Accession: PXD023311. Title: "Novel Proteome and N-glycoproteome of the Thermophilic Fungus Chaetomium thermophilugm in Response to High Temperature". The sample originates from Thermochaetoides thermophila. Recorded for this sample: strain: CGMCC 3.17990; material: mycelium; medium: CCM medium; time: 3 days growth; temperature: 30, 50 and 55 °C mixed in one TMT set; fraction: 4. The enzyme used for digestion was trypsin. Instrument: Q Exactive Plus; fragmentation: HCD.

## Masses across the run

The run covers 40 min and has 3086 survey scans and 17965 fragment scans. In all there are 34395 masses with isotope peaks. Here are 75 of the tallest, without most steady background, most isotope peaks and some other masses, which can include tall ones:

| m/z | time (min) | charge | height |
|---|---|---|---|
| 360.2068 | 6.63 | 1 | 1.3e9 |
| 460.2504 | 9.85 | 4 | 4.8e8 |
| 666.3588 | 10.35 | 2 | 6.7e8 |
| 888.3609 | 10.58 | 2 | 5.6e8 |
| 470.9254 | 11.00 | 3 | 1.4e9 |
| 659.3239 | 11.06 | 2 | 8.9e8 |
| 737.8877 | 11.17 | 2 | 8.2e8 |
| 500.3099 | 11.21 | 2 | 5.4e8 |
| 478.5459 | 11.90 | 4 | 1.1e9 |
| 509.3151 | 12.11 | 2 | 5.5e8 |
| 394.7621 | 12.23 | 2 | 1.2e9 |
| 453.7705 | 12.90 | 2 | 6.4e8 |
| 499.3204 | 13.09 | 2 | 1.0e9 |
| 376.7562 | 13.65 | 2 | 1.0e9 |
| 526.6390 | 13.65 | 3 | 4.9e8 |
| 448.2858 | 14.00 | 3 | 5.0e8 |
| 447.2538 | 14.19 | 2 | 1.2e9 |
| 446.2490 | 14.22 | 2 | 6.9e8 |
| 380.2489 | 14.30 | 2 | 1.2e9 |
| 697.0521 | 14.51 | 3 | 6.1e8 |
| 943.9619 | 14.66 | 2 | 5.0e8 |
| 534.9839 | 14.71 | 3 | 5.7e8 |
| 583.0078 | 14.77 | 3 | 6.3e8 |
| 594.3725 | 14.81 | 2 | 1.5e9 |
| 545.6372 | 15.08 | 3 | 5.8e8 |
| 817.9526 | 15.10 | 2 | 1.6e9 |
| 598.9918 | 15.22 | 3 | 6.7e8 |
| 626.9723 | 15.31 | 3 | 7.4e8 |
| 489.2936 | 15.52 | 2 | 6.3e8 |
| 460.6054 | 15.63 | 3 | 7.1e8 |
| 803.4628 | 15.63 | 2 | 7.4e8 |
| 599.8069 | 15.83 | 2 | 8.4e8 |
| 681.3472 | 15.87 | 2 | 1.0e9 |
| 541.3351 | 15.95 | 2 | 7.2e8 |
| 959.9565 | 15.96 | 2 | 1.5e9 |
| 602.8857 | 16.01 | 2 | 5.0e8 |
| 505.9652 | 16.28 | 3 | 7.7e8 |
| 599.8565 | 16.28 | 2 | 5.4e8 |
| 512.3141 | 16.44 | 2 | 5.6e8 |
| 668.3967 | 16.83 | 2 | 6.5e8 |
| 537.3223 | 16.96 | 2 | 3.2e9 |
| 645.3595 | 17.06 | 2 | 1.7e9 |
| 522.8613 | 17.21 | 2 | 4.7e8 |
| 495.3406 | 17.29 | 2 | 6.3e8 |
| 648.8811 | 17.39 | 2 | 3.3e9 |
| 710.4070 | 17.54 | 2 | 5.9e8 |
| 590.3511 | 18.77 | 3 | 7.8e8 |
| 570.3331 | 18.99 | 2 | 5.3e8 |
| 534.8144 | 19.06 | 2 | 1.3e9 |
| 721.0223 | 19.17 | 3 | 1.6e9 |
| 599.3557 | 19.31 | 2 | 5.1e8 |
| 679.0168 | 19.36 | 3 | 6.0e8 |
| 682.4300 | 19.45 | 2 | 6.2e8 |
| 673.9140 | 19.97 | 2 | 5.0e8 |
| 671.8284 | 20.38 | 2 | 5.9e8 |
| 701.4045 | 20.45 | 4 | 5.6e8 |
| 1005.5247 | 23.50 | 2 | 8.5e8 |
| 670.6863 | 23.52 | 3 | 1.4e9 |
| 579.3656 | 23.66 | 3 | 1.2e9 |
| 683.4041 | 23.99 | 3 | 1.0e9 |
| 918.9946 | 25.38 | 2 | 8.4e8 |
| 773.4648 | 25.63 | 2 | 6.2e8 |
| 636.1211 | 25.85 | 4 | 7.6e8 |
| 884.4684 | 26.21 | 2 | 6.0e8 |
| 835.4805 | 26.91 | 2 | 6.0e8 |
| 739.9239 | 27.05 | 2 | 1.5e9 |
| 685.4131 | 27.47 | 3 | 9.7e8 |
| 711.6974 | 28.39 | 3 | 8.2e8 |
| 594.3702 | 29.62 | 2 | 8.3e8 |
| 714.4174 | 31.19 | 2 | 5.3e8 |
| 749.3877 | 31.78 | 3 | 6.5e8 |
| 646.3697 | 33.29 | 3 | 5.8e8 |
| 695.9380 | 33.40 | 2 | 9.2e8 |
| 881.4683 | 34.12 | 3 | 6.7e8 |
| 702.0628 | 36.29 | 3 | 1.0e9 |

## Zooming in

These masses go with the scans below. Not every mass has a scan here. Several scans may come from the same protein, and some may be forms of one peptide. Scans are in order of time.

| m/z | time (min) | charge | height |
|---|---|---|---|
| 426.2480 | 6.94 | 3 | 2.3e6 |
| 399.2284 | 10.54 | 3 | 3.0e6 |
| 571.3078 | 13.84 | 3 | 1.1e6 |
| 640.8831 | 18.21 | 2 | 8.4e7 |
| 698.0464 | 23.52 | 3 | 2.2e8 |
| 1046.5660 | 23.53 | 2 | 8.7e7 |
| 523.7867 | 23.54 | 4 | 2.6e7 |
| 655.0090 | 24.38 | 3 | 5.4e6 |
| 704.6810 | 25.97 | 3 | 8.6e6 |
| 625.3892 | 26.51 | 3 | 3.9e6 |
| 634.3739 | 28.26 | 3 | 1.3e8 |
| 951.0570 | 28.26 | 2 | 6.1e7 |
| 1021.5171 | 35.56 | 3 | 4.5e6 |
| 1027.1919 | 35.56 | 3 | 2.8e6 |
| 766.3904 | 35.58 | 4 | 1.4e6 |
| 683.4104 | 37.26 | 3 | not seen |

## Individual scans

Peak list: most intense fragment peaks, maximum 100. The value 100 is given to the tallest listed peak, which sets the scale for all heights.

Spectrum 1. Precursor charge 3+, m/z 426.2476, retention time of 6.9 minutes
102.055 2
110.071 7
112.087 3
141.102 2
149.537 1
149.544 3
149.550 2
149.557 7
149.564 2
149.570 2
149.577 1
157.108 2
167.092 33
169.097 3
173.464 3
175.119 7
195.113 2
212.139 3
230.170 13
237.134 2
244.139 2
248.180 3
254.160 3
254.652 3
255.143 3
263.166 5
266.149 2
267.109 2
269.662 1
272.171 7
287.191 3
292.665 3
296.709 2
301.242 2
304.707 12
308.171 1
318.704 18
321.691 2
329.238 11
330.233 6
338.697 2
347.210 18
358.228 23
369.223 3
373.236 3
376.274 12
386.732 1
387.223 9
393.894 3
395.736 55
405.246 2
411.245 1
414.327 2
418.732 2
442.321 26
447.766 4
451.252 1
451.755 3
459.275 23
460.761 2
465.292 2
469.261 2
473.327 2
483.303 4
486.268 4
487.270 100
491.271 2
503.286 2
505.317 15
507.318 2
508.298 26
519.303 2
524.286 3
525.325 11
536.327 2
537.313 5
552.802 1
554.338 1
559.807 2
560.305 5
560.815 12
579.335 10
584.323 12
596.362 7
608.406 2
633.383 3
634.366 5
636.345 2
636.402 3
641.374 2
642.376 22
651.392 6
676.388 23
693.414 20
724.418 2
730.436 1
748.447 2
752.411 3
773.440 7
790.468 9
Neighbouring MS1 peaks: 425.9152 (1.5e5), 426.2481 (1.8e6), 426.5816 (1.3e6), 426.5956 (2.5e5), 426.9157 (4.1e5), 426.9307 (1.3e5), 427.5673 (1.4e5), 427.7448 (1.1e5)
Peptide call: [TMT6plex]-GAEPPAPRPR, 99%
From: Exocyst complex component SEC5 (CTHT_0033650, G0S5U5, Chaetomium thermophilum)
Fragment assignments:
Imm-E: 102.055
Imm-R-NH3: 112.087
int. PA-CO: 141.102
y1-H2O: 157.108
int. PA: 169.097
y1: 175.119
int. PP: 195.113
intact tag: 230.170
y2-H2O: 254.160
y4-NH3²⁺: 254.652
y2-NH3: 255.143
y4²⁺: 263.166
int. PPA: 266.149
y2: 272.171
b1: 287.191
a2: 330.233
y6-NH3²⁺: 338.697
y6²⁺: 347.210
b2: 358.228
y7-NH3²⁺: 387.223
y7²⁺: 395.736
y3-NH3: 411.245
y8-H2O²⁺: 451.252
a3: 459.275
b3-H2O: 469.261
b3: 487.270
b8²⁺: 503.286
y4-NH3: 508.298
int. PPAPR: 519.303
y4: 525.325
y5-NH3: 579.335
b4: 584.323
y5: 596.362
y6-NH3: 676.388
y6: 693.414
a6: 724.418
b6: 752.411
y7-NH3: 773.440
y7: 790.468

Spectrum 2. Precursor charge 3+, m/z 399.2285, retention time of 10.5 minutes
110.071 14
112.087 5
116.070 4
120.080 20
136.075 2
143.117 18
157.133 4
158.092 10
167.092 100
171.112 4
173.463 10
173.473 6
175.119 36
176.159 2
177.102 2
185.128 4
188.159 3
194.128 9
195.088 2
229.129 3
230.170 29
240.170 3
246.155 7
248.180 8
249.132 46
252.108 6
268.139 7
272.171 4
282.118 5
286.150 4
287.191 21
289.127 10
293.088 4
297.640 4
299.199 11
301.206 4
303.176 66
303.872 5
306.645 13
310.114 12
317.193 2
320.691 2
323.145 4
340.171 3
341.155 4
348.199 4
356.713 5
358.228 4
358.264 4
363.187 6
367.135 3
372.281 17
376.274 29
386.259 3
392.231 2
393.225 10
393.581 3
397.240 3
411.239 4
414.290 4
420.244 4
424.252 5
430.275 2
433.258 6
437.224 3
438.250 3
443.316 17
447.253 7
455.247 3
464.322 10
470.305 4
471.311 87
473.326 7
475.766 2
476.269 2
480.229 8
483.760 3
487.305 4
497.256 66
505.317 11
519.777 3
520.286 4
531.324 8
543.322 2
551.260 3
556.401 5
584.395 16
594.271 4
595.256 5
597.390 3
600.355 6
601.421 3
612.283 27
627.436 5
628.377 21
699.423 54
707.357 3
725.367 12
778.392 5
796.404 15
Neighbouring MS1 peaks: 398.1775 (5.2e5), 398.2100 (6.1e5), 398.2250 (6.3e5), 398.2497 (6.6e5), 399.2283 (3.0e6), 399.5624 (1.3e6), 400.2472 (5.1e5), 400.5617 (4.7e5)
Peptide call: [TMT6plex]-GLALDH[Carbamidomethyl]GAR, 90%
From: T-complex protein 1 subunit zeta (CTHT_0019120, G0S2Z9, Chaetomium thermophilum)
Fragment assignments:
Imm-H: 110.071
Imm-R-NH3: 112.087
int. LA-CO: 157.133
y1-NH3: 158.092
y1: 175.119
int. LA: 185.128
y2-NH3: 229.129
intact tag: 230.170
y2: 246.155
y4²⁺: 249.132
int. H[Carbamidomethyl]G: 252.108
int. DH[Carbamidomethyl]-CO: 282.118
y3-NH3: 286.150
b1: 287.191
y5-H2O²⁺: 297.640
y3: 303.176
y5²⁺: 306.645
int. DH[Carbamidomethyl]: 310.114
int. H[Carbamidomethyl]GA: 323.145
y6²⁺: 363.187
int. DH[Carbamidomethyl]G: 367.135
a2: 372.281
prec-H2O³⁺: 393.225
b6-H2O²⁺: 438.250
a3: 443.316
b6²⁺: 447.253
y8²⁺: 455.247
b3: 471.311
b7²⁺: 475.766
b7²⁺ M+1: 476.269
y4-NH3: 480.229
y4: 497.256
a4: 556.401
b4: 584.395
y5-H2O: 594.271
y5-NH3: 595.256
y5: 612.283
b5: 699.423
y6-H2O: 707.357
y6: 725.367
y7-H2O: 778.392
y7: 796.404

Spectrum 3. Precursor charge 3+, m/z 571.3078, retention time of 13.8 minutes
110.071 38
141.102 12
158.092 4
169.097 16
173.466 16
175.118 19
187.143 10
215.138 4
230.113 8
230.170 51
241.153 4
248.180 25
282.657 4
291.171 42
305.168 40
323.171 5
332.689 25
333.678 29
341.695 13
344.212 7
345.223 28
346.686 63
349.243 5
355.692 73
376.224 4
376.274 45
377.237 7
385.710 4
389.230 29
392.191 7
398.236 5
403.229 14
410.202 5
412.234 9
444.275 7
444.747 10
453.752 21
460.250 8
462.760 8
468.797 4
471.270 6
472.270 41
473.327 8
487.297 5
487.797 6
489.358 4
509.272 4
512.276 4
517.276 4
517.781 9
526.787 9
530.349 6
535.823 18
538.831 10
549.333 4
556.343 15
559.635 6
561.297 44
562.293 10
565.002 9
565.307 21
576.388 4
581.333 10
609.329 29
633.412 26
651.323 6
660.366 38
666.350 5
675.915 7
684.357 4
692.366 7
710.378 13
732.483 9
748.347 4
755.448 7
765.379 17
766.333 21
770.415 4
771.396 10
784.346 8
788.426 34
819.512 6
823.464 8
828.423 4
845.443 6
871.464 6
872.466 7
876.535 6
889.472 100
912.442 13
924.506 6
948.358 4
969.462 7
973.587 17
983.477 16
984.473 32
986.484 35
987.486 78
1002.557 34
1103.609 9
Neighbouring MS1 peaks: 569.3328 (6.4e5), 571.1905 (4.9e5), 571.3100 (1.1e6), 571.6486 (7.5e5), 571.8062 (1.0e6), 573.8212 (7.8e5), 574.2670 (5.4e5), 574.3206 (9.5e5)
Peptide call: [TMT6plex]-NQHTITQVTDAVR, 90%
From: T-complex protein 1 subunit zeta (CTHT_0019120, G0S2Z9, Chaetomium thermophilum)
Fragment assignments:
Imm-H: 110.071
y1-NH3: 158.092
y1: 175.118
int. TI-CO: 187.143
int. TI: 215.138
int. TQ: 230.113
intact tag: 230.170
b3²⁺: 305.168
b1: 344.212
y3: 345.223
b4-H2O²⁺: 346.686
b4²⁺: 355.692
y7-H2O²⁺: 385.710
b5-H2O²⁺: 403.229
b5²⁺: 412.234
a2: 444.275
b6-H2O²⁺: 453.752
y4: 460.250
b6²⁺: 462.760
b2: 472.270
b7-H2O²⁺: 517.781
b7²⁺: 526.787
y5: 561.297
prec-H2O³⁺: 565.307
a3: 581.333
b3: 609.329
y6: 660.366
b10²⁺: 684.357
b4-H2O: 692.366
b4: 710.378
y7-H2O: 770.415
y7-NH3: 771.396
y7: 788.426
b5: 823.464
y8-H2O: 871.464
y8: 889.472
b6: 924.506
y9: 1002.557
y10: 1103.609

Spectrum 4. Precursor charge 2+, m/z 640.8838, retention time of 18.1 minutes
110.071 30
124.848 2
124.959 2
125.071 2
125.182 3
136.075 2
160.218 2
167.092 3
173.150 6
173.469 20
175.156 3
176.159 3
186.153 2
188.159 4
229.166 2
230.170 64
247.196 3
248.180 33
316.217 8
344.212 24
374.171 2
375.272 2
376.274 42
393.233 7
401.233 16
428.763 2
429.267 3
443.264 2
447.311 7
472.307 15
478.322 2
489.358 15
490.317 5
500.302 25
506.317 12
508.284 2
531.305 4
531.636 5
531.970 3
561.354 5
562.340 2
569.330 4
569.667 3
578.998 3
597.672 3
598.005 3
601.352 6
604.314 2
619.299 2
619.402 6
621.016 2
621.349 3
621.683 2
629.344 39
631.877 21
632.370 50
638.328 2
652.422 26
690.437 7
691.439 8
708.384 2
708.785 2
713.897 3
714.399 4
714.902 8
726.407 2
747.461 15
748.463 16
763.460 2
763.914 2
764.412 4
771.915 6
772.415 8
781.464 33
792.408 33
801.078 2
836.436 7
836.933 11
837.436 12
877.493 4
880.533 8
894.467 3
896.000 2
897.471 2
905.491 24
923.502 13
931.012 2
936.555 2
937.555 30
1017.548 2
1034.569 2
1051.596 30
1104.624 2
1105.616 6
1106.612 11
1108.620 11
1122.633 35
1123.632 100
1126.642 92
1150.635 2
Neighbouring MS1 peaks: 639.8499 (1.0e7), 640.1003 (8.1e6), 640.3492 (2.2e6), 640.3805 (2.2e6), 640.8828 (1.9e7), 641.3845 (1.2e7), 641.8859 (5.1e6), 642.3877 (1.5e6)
Peptide call: [TMT6plex]-NGVEYLK[TMT6plex], 99%
From: Dihydrolipoamide dehydrogenase (CTHT_0048590, G0SB20, Chaetomium thermophilum)
Fragment assignments:
Imm-Y: 136.075
intact tag: 230.170
a1: 316.217
b1: 344.212
y1: 376.274
b2: 401.233
a3: 472.307
y2: 489.358
b3: 500.302
a4: 601.352
b4: 629.344
prec-H2O²⁺: 631.877
prec-NH3²⁺: 632.370
y3: 652.422
y4-H2O: 763.460
a5: 764.412
y4: 781.464
b5: 792.408
a6: 877.493
y5: 880.533
b6: 905.491
y6: 937.555

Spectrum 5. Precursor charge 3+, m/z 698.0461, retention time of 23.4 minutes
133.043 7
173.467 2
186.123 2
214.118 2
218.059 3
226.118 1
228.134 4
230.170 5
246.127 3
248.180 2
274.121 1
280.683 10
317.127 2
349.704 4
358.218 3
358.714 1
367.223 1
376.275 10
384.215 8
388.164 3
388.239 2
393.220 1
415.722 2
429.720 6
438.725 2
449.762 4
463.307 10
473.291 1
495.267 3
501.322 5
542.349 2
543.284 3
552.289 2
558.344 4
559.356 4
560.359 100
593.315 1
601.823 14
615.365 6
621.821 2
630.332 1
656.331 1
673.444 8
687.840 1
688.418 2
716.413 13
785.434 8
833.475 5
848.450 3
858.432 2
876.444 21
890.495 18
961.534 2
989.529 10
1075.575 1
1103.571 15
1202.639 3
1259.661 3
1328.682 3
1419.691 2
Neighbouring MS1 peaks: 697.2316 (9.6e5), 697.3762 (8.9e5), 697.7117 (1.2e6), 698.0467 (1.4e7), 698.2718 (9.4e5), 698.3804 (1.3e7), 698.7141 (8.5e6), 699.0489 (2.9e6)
Peptide call: [TMT6plex]-GTLGGTC[Carbamidomethyl]LNVGC[Carbamidomethyl]IPSK[TMT6plex], 99%
From: Dihydrolipoamide dehydrogenase (CTHT_0048590, G0SB20, Chaetomium thermophilum)
Fragment assignments:
Imm-C(cam): 133.043
int. NV-CO: 186.123
int. NV: 214.118
int. GC[Carbamidomethyl]: 218.059
int. LN: 228.134
intact tag: 230.170
int. C[Carbamidomethyl]L-CO: 246.127
int. C[Carbamidomethyl]L: 274.121
y3²⁺: 280.683
int. VGC[Carbamidomethyl]: 317.127
y1: 376.275
int. C[Carbamidomethyl]LN: 388.164
b2: 388.239
y2: 463.307
b3: 501.322
y3-H2O: 542.349
b4: 558.344
y3: 560.359
b5: 615.365
y4: 673.444
a6: 688.418
b6: 716.413
y5: 833.475
a7: 848.450
b7-H2O: 858.432
b7: 876.444
y6: 890.495
a8: 961.534
b8: 989.529
a9: 1075.575
b9: 1103.571
b10: 1202.639
b11: 1259.661
b12: 1419.691

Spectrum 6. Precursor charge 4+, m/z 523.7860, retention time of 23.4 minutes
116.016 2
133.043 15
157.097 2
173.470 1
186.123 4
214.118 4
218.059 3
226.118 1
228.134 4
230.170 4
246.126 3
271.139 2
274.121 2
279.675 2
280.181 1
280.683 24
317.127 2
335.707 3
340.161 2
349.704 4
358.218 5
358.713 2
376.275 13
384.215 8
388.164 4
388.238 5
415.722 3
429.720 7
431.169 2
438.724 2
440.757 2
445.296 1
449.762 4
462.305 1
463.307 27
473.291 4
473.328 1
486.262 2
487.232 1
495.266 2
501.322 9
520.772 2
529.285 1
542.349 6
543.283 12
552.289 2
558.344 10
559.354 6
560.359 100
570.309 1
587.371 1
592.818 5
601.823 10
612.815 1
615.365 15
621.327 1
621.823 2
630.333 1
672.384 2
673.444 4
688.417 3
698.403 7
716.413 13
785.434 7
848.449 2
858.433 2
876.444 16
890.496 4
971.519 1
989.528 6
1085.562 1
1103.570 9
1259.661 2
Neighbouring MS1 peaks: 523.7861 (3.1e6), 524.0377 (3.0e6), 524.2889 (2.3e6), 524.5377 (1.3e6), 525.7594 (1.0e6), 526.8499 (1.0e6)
The same neutral mass as scan 5, in a different charge state and at about the same time. Recurring here: that scan's b9, b11, y1, y2, y3, y3²⁺, y4 and y6.
Peptide call: [TMT6plex]-GTLGGTC[Carbamidomethyl]LNVGC[Carbamidomethyl]IPSK[TMT6plex], 99%
From: Dihydrolipoamide dehydrogenase (CTHT_0048590, G0SB20, Chaetomium thermophilum)
Fragment assignments:
Imm-C(cam): 133.043
int. VG: 157.097
int. NV-CO: 186.123
int. NV: 214.118
int. GC[Carbamidomethyl]: 218.059
int. LN: 228.134
intact tag: 230.170
int. C[Carbamidomethyl]L-CO: 246.126
int. NVG: 271.139
int. C[Carbamidomethyl]L: 274.121
y3²⁺: 280.683
int. VGC[Carbamidomethyl]: 317.127
y1: 376.275
int. C[Carbamidomethyl]LN: 388.164
b2: 388.238
int. NVGC[Carbamidomethyl]: 431.169
y2-H2O: 445.296
y2: 463.307
a3: 473.328
int. C[Carbamidomethyl]LNV: 487.232
b3: 501.322
y3-H2O: 542.349
b4: 558.344
y3: 560.359
a5: 587.371
b5: 615.365
y4: 673.444
a6: 688.417
b6-H2O: 698.403
b6: 716.413
a7: 848.449
b7-H2O: 858.433
b7: 876.444
y6: 890.496
b8-H2O: 971.519
b8: 989.528
b9-H2O: 1085.562
b9: 1103.570
b11: 1259.661

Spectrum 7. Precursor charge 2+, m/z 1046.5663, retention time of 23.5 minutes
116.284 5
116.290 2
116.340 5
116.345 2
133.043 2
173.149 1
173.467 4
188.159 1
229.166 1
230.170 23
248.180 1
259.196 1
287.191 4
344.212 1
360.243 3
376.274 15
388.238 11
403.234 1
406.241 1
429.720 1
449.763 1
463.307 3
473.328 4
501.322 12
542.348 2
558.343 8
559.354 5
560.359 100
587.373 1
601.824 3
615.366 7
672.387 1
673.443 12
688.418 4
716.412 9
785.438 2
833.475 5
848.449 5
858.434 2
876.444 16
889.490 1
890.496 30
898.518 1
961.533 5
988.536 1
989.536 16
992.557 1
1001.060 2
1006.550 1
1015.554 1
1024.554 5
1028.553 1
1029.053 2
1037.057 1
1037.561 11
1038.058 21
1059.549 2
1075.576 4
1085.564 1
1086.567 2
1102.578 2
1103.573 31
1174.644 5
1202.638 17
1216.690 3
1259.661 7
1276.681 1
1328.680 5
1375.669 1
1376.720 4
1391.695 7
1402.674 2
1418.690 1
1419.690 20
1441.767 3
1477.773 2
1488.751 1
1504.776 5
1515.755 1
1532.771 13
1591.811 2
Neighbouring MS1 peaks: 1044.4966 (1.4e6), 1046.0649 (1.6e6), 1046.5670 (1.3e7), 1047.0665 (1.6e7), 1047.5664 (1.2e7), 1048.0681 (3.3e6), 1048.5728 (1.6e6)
Same neutral mass as scan 5, at another charge and at about the same time. Shared peaks include that scan's b11, b12, y1, y2, y3, y4, y5 and y6.
Peptide call: [TMT6plex]-GTLGGTC[Carbamidomethyl]LNVGC[Carbamidomethyl]IPSK[TMT6plex], 99%
From: Dihydrolipoamide dehydrogenase (CTHT_0048590, G0SB20, Chaetomium thermophilum)
Fragment assignments:
Imm-C(cam): 133.043
intact tag: 230.170
a1: 259.196
b1: 287.191
a2: 360.243
y1: 376.274
b2: 388.238
y2: 463.307
a3: 473.328
b3: 501.322
y3-H2O: 542.348
b4: 558.343
y3: 560.359
a5: 587.373
b5: 615.366
y4: 673.443
a6: 688.418
b6: 716.412
y5: 833.475
a7: 848.449
b7-H2O: 858.434
b7: 876.444
y6: 890.496
a8: 961.533
b8: 989.536
prec-H2O²⁺: 1037.561
prec-NH3²⁺: 1038.058
a9: 1075.576
b9-H2O: 1085.564
b9-H2O M+1: 1086.567
b9: 1103.573
a10: 1174.644
b10: 1202.638
y9: 1216.690
b11: 1259.661
y10: 1376.720
a12: 1391.695
b12-NH3: 1402.674
b12: 1419.690
y11: 1477.773
a13: 1504.776
b13-NH3: 1515.755
b13: 1532.771
y13: 1591.811

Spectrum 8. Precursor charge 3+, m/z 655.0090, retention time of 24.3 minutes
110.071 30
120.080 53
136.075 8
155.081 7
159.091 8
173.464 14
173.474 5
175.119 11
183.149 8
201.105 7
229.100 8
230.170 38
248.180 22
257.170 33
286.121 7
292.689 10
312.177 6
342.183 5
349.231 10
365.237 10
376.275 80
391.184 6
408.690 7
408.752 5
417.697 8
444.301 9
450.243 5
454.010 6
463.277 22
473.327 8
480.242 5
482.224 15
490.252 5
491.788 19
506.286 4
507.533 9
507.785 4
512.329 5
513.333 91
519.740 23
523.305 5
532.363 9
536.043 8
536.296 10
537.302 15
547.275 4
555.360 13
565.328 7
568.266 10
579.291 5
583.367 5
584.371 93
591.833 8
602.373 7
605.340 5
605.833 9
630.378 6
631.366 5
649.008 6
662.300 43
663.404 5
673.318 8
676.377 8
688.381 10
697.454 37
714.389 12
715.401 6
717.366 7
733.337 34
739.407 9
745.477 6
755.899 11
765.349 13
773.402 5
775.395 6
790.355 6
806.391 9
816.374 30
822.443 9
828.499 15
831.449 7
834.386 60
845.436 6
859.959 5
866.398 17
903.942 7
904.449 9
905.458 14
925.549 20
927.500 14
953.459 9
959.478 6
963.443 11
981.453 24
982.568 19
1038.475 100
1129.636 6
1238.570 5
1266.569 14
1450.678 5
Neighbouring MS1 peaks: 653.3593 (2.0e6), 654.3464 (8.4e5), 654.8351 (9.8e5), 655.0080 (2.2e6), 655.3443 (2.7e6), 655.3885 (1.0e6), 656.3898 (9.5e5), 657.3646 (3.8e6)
Peptide call: [TMT6plex]-C[Carbamidomethyl]VGDATFGPMLAHK[TMT6plex] with an M+1 precursor, 90%
From: Dihydrolipoamide dehydrogenase (CTHT_0048590, G0SB20, Chaetomium thermophilum)
Fragment assignments:
Imm-H: 110.071
Imm-F: 120.080
intact tag: 230.170
y2²⁺: 257.170
int. GPM: 286.121
y3²⁺: 292.689
int. PML: 342.183
y4²⁺: 349.231
y1: 376.275
y6²⁺: 463.277
y7²⁺: 491.788
y2: 513.333
y3: 584.371
prec-NH3³⁺: 649.008
y4: 697.454
y5: 828.499
y6: 925.549
y7: 982.568
y8: 1129.636

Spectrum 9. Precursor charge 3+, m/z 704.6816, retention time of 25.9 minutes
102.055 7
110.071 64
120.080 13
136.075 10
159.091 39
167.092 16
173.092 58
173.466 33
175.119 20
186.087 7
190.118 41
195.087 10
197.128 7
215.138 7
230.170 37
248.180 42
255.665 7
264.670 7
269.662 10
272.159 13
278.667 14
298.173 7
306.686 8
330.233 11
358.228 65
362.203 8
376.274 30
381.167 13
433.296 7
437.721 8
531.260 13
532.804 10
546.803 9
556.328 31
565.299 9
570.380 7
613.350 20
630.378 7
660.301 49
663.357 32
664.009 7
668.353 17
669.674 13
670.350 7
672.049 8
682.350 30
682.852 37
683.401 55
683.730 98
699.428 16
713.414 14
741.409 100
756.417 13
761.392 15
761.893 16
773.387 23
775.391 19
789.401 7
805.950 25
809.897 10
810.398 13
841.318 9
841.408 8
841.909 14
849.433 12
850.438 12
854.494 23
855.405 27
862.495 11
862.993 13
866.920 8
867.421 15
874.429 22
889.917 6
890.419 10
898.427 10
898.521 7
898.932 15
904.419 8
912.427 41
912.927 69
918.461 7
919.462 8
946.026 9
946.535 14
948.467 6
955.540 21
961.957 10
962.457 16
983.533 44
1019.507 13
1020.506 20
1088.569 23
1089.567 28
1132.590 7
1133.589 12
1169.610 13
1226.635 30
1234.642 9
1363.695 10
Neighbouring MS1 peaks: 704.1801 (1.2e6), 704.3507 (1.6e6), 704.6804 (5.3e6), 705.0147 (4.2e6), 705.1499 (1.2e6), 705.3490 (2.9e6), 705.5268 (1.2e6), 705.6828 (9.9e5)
Peptide call: unassigned

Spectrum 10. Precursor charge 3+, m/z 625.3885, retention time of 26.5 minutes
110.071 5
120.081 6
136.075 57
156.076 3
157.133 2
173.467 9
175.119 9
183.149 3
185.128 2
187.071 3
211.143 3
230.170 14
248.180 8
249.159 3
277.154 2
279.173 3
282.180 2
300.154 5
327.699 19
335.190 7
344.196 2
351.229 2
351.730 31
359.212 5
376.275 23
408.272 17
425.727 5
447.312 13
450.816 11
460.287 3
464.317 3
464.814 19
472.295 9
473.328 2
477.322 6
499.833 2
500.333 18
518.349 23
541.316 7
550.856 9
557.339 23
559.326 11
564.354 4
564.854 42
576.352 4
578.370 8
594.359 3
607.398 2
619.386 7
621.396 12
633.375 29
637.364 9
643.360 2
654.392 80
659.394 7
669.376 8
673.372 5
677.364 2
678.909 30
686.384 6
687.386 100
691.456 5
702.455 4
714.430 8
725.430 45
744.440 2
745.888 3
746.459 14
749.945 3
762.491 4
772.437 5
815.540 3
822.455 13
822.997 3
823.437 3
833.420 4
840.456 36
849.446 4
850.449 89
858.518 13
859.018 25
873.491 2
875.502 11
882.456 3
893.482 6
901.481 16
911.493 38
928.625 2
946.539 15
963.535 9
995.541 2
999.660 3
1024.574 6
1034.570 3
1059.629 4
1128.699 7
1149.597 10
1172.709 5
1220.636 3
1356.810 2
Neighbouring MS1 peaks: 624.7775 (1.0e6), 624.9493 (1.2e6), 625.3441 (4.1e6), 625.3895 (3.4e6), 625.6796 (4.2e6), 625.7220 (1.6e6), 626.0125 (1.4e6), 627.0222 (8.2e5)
Peptide call: [TMT6plex]-K[TMT6plex]DLIAEIDAAK[TMT6plex], 99%
From: Putative Ap-1-like transcription factor (CTHT_0041340, G0SA83, Chaetomium thermophilum)
Fragment assignments:
intact tag: 230.170
int. IDA: 300.154
b2²⁺: 351.730
y1: 376.275
b3²⁺: 408.272
y2: 447.312
b4²⁺: 464.814
b5²⁺: 500.333
y3: 518.349
b6²⁺: 564.854
prec-H2O³⁺: 619.386
b7²⁺: 621.396
y4: 633.375
b8²⁺: 678.909
b2: 702.455
b9²⁺: 714.430
y5: 746.459
b10²⁺: 749.945
b3: 815.540
y6: 875.502
b4: 928.625
y7: 946.539
b5: 999.660
y8: 1059.629
b6: 1128.699
y9: 1172.709
b8: 1356.810
Probable co-eluting peptide: [TMT6plex]-IGSEGVEPLALTTK[TMT6plex], charge 3, m/z 625.04; its peaks: y2 477.322, y3 578.370, b5 673.372, y4 691.456, y5 762.491, b6 772.437, b7 901.481

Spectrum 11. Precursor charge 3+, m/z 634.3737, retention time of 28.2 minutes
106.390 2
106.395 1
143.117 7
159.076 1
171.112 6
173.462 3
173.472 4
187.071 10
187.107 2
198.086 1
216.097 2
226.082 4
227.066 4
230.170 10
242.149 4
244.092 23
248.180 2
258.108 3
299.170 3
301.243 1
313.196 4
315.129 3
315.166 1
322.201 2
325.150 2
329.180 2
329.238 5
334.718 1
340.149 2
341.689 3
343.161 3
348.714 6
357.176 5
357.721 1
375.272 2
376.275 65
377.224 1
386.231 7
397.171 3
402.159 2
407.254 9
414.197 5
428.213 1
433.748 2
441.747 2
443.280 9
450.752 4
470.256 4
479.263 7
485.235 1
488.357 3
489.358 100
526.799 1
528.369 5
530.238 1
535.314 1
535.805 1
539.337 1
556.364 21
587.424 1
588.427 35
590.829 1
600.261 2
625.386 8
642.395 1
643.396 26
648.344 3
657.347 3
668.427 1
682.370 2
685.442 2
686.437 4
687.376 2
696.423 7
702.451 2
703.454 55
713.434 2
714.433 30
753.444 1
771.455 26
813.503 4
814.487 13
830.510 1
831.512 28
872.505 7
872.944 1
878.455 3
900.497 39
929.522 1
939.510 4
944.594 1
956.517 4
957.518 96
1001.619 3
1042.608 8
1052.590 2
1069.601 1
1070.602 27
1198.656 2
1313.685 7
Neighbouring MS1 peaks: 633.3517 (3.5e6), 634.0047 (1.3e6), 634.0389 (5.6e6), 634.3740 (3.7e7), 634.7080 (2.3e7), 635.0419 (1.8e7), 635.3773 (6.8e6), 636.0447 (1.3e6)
Peptide call: [TMT6plex]-VNISAGEGLQDVLK[TMT6plex], 99%
From: T-complex protein 1 subunit zeta (CTHT_0019120, G0S2Z9, Chaetomium thermophilum)
Fragment assignments:
int. GL-CO: 143.117
int. SA: 159.076
int. GL: 171.112
int. GE: 187.071
int. SAG-H2O: 198.086
int. SAG: 216.097
intact tag: 230.170
int. LQ: 242.149
int. QD: 244.092
int. AGE: 258.108
int. GLQ: 299.170
a1: 301.243
int. AGEG: 315.129
int. NIS: 315.166
int. ISAG: 329.180
b1: 329.238
int. QDV: 343.161
int. LQD: 357.176
y1: 376.275
y5-H2O²⁺: 407.254
int. GLQD: 414.197
int. EGLQ: 428.213
b2: 443.280
y2: 489.358
a3: 528.369
b3-NH3: 539.337
b3: 556.364
y3: 588.427
b4-H2O: 625.386
b4: 643.396
y4-H2O: 685.442
a5: 686.437
b5-H2O: 696.423
y4: 703.454
b5: 714.433
b6-H2O: 753.444
b6: 771.455
y5-H2O: 813.503
y5-NH3: 814.487
y5: 831.512
a7: 872.505
b7: 900.497
a8: 929.522
b8-H2O: 939.510
y6: 944.594
b8: 957.518
y7: 1001.619
a9: 1042.608
b9-H2O: 1052.590
b9: 1070.602
b10: 1198.656
b11: 1313.685

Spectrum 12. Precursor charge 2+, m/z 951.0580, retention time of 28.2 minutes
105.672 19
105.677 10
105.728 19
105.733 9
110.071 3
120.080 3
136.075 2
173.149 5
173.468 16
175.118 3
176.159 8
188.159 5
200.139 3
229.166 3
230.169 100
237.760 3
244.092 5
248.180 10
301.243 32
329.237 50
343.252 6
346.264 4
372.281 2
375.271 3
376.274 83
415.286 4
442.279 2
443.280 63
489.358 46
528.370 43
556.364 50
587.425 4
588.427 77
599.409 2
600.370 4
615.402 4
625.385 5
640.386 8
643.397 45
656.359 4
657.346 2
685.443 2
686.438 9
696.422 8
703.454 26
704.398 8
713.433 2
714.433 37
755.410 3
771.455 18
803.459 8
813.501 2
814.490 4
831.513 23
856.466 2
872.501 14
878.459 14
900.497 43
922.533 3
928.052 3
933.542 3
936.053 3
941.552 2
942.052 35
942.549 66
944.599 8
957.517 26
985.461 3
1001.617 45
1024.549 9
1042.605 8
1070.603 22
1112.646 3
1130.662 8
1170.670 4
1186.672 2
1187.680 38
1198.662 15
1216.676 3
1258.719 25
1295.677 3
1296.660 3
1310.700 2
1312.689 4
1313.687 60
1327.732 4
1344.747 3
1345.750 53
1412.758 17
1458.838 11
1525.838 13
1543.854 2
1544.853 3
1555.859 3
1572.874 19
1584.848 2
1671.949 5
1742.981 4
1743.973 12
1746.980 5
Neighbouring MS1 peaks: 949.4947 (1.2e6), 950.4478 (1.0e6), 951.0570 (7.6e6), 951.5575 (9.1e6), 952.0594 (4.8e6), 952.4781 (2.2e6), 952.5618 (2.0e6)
The same neutral mass as scan 11, in a different charge state and at about the same time. Shared peaks include that scan's b11, y1, y2, y3, y4, y5, y6 and y7.
Peptide call: [TMT6plex]-VNISAGEGLQDVLK[TMT6plex], 99%
From: T-complex protein 1 subunit zeta (CTHT_0019120, G0S2Z9, Chaetomium thermophilum)
Fragment assignments:
intact tag: 230.169
int. QD: 244.092
a1: 301.243
b1: 329.237
y1: 376.274
a2: 415.286
b2: 443.280
y2: 489.358
a3: 528.370
b3: 556.364
y3: 588.427
a4: 615.402
b4-H2O: 625.385
b4: 643.397
y4-H2O: 685.443
a5: 686.438
b5-H2O: 696.422
y4: 703.454
b5: 714.433
b6: 771.455
y5-H2O: 813.501
y5-NH3: 814.490
y5: 831.513
a7: 872.501
b7: 900.497
prec-H2O²⁺: 942.052
prec-NH3²⁺: 942.549
y6: 944.599
b8: 957.517
y7: 1001.617
a9: 1042.605
b9: 1070.603
y8-H2O: 1112.646
y8: 1130.662
a10: 1170.670
y9: 1187.680
b10: 1198.662
y10: 1258.719
b11-H2O: 1295.677
b11-NH3: 1296.660
b11: 1313.687
y11-H2O: 1327.732
y11: 1345.750
b12: 1412.758
y12: 1458.838
b13: 1525.838
y13-NH3: 1555.859
y13: 1572.874

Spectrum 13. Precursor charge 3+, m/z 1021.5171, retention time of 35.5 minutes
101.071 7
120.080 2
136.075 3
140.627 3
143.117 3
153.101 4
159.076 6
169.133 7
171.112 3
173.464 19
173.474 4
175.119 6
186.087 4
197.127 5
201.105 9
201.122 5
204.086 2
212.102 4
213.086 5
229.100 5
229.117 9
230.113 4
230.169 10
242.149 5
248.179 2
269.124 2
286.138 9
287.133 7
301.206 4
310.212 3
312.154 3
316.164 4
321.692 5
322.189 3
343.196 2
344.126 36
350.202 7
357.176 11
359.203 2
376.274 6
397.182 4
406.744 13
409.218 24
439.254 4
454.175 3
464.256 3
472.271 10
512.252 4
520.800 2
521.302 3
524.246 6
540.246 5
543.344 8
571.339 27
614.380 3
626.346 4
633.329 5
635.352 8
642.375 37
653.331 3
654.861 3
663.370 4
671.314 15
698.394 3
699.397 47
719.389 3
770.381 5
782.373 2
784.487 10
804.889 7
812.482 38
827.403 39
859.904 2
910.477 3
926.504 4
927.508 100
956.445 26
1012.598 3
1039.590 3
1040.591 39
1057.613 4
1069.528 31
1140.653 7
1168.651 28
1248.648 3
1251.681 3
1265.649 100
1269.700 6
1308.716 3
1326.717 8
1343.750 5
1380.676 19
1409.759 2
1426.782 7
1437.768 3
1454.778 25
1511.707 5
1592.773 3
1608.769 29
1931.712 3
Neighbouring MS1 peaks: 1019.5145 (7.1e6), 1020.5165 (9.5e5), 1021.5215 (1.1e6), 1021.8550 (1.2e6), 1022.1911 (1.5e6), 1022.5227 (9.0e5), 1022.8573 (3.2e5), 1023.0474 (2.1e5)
Peptide call: [TMT6plex]-AGNVAGIDLQTGQPMDPVLEGVFDSFR, 99%
From: T-complex protein 1 subunit zeta (CTHT_0019120, G0S2Z9, Chaetomium thermophilum)
Fragment assignments:
Imm-Q: 101.071
Imm-F: 120.080
int. VA-CO: 143.117
int. TG: 159.076
int. PV-CO: 169.133
int. VA: 171.112
y1: 175.119
int. GQ: 186.087
int. PV: 197.127
int. PM-CO: 201.105
int. ID-CO: 201.122
int. QT-H2O: 212.102
int. DP: 213.086
int. PM: 229.100
int. ID: 229.117
int. QT: 230.113
intact tag: 230.169
int. LQ: 242.149
int. QTG-H2O: 269.124
int. GID: 286.138
int. QTG: 287.133
b1: 301.206
int. PVL: 310.212
int. DPV: 312.154
y2: 322.189
int. LQT: 343.196
int. PMD: 344.126
int. DLQ: 357.176
y3: 409.218
int. PVLE: 439.254
b3: 472.271
y4: 524.246
int. PMDPV: 540.246
a4: 543.344
b4: 571.339
a5: 614.380
y11²⁺: 633.329
b5: 642.375
int. PMDPVL: 653.331
y5: 671.314
b6: 699.397
y6: 770.381
a7: 784.487
y14²⁺: 804.889
b7: 812.482
y7: 827.403
y15-H2O²⁺: 859.904
b8-NH3: 910.477
b8: 927.508
y8: 956.445
a9: 1012.598
b9: 1040.591
y9: 1069.528
a10: 1140.653
b10: 1168.651
b11-H2O: 1251.681
y11: 1265.649
b11: 1269.700
b12-H2O: 1308.716
b12: 1326.717
y12: 1380.676
a13: 1426.782
b13: 1454.778
y13: 1511.707
y14: 1608.769

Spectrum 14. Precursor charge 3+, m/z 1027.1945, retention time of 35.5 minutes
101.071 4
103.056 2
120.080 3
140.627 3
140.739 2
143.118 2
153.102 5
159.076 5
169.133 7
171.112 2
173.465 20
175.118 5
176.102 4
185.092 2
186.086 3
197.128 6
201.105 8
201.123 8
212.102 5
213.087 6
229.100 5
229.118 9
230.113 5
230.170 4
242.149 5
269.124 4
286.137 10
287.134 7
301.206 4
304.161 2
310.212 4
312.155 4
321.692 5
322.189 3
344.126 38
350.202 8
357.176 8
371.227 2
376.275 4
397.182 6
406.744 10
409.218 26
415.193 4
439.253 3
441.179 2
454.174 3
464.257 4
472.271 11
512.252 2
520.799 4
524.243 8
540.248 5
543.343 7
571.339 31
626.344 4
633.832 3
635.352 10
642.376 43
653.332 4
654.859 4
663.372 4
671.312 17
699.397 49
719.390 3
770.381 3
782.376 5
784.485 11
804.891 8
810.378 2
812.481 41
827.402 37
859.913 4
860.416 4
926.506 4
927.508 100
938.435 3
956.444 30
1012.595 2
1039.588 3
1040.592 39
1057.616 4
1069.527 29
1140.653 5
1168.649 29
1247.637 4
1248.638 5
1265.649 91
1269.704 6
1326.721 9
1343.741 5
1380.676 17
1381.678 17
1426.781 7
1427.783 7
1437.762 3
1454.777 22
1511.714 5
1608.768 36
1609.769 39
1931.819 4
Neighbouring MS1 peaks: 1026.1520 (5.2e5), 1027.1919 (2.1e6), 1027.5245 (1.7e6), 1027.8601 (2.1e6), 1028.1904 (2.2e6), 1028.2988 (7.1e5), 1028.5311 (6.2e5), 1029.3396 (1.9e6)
Peptide call: [TMT6plex]-AGNVAGIDLQTGQPM[Oxidation]DPVLEGVFDSFR with an M+1 precursor, 85%
From: T-complex protein 1 subunit zeta (CTHT_0019120, G0S2Z9, Chaetomium thermophilum)
Fragment assignments:
Imm-Q: 101.071
Imm-F: 120.080
int. VA-CO: 143.118
int. TG: 159.076
int. PV-CO: 169.133
int. VA: 171.112
y1: 175.118
int. DP-CO: 185.092
int. GQ: 186.086
int. PV: 197.128
int. ID-CO: 201.123
int. QT-H2O: 212.102
int. DP: 213.087
int. ID: 229.118
int. QT: 230.113
intact tag: 230.170
int. LQ: 242.149
int. QTG-H2O: 269.124
int. GID: 286.137
int. QTG: 287.134
b1: 301.206
int. PVL: 310.212
int. DPV: 312.155
y2: 322.189
int. DLQ: 357.176
y3: 409.218
int. QTGQ: 415.193
int. PVLE: 439.253
b3: 472.271
y4: 524.243
a4: 543.343
b4: 571.339
b5: 642.376
y5: 671.312
b6: 699.397
y6: 770.381
a7: 784.485
y7-NH3: 810.378
b7: 812.481
y7: 827.402
b8: 927.508
y8-H2O: 938.435
y8: 956.444
a9: 1012.595
b9: 1040.592
y9: 1069.527
a10: 1140.653
b10: 1168.649
y11-H2O: 1247.637
y11-H2O M+1: 1248.638
y11: 1265.649
b11: 1269.704
b12: 1326.721
y12: 1380.676
y12 M+1: 1381.678
a13: 1426.781
a13 M+1: 1427.783
b13-NH3: 1437.762
b13: 1454.777

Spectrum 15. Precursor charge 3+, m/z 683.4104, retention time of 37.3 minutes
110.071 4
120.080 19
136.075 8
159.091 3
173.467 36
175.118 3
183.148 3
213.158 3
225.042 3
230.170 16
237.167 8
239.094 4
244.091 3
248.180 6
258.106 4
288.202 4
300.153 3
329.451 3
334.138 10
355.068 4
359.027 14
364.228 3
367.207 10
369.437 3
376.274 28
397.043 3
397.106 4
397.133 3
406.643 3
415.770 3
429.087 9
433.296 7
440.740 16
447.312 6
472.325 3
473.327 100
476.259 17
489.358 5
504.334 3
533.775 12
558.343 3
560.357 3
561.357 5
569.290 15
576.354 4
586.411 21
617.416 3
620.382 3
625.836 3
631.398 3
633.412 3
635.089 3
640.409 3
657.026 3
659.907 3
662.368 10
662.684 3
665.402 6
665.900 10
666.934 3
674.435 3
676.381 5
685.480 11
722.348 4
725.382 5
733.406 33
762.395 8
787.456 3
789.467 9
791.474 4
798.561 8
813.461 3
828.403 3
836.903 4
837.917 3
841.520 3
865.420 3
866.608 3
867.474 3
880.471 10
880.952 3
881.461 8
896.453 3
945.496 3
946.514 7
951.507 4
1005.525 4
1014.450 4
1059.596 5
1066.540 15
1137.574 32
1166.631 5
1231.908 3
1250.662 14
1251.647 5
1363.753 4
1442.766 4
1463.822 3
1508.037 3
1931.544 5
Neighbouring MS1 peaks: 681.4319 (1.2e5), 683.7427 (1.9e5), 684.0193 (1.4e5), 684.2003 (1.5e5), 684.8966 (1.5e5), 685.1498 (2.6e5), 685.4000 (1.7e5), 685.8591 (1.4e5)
Peptide call: [TMT6plex]-FGVEAFADALLVIPK[TMT6plex], 99%
From: T-complex protein 1 subunit zeta (CTHT_0019120, G0S2Z9, Chaetomium thermophilum)
Fragment assignments:
Imm-F: 120.080
int. LV: 213.158
intact tag: 230.170
y2²⁺: 237.167
int. ADA: 258.106
int. VEA: 300.153
int. FAD: 334.138
y1: 376.274
y2: 473.327
y3: 586.411
b4: 662.368
y4: 685.480
b5: 733.406
y5: 798.561
b6: 880.471
b7: 951.507
b8: 1066.540
b9: 1137.574
b10: 1250.662
b11: 1363.753

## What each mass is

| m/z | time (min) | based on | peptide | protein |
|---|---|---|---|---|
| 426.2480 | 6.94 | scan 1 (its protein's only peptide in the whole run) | [TMT6plex]-GAEPPAPRPR | Exocyst complex component SEC5 (G0S5U5) (rests on one peptide) |
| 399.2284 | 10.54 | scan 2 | [TMT6plex]-GLALDH[Carbamidomethyl]GAR | T-complex protein 1 subunit zeta (G0S2Z9) |
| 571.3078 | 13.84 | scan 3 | [TMT6plex]-NQHTITQVTDAVR | T-complex protein 1 subunit zeta (G0S2Z9) |
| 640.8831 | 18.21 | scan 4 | [TMT6plex]-NGVEYLK[TMT6plex] | CTHT_0048590 |
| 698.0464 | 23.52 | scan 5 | [TMT6plex]-GTLGGTC[Carbamidomethyl]LNVGC[Carbamidomethyl]IPSK[TMT6plex] | CTHT_0048590 |
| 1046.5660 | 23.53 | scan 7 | [TMT6plex]-GTLGGTC[Carbamidomethyl]LNVGC[Carbamidomethyl]IPSK[TMT6plex] | CTHT_0048590 |
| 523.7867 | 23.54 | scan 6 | [TMT6plex]-GTLGGTC[Carbamidomethyl]LNVGC[Carbamidomethyl]IPSK[TMT6plex] | CTHT_0048590 |
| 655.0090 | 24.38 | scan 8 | [TMT6plex]-C[Carbamidomethyl]VGDATFGPMLAHK[TMT6plex] with an M+1 precursor | CTHT_0048590 |
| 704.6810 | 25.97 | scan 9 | unknown | - |
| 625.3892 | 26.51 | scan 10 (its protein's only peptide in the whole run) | [TMT6plex]-K[TMT6plex]DLIAEIDAAK[TMT6plex] | Putative Ap-1-like transcription factor (G0SA83) (rests on one peptide) |
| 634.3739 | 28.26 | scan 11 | [TMT6plex]-VNISAGEGLQDVLK[TMT6plex] | T-complex protein 1 subunit zeta (G0S2Z9) |
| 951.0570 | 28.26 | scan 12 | [TMT6plex]-VNISAGEGLQDVLK[TMT6plex] | T-complex protein 1 subunit zeta (G0S2Z9) |
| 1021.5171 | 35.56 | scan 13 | [TMT6plex]-AGNVAGIDLQTGQPMDPVLEGVFDSFR | T-complex protein 1 subunit zeta (G0S2Z9) |
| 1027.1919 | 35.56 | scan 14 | [TMT6plex]-AGNVAGIDLQTGQPM[Oxidation]DPVLEGVFDSFR with an M+1 precursor | T-complex protein 1 subunit zeta (G0S2Z9) |
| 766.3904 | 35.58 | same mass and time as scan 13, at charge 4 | [TMT6plex]-AGNVAGIDLQTGQPMDPVLEGVFDSFR | T-complex protein 1 subunit zeta (G0S2Z9) |
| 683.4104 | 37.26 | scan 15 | [TMT6plex]-FGVEAFADALLVIPK[TMT6plex] | T-complex protein 1 subunit zeta (G0S2Z9) |

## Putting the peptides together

- Scans 2, 3, 11, 12, 13, 14 and 15: 5 peptides of T-complex protein 1 subunit zeta (CTHT_0019120, G0S2Z9, Chaetomium thermophilum). These scans cover residues 22-35, 209-217, 381-393, 438-452 and 475-501 of its 546 residues.
- Scans 4, 5, 6, 7 and 8: 3 peptides of Dihydrolipoamide dehydrogenase (CTHT_0048590, G0SB20, Chaetomium thermophilum). These scans cover residues 72-87, 142-148 and 348-361 of its 504 residues.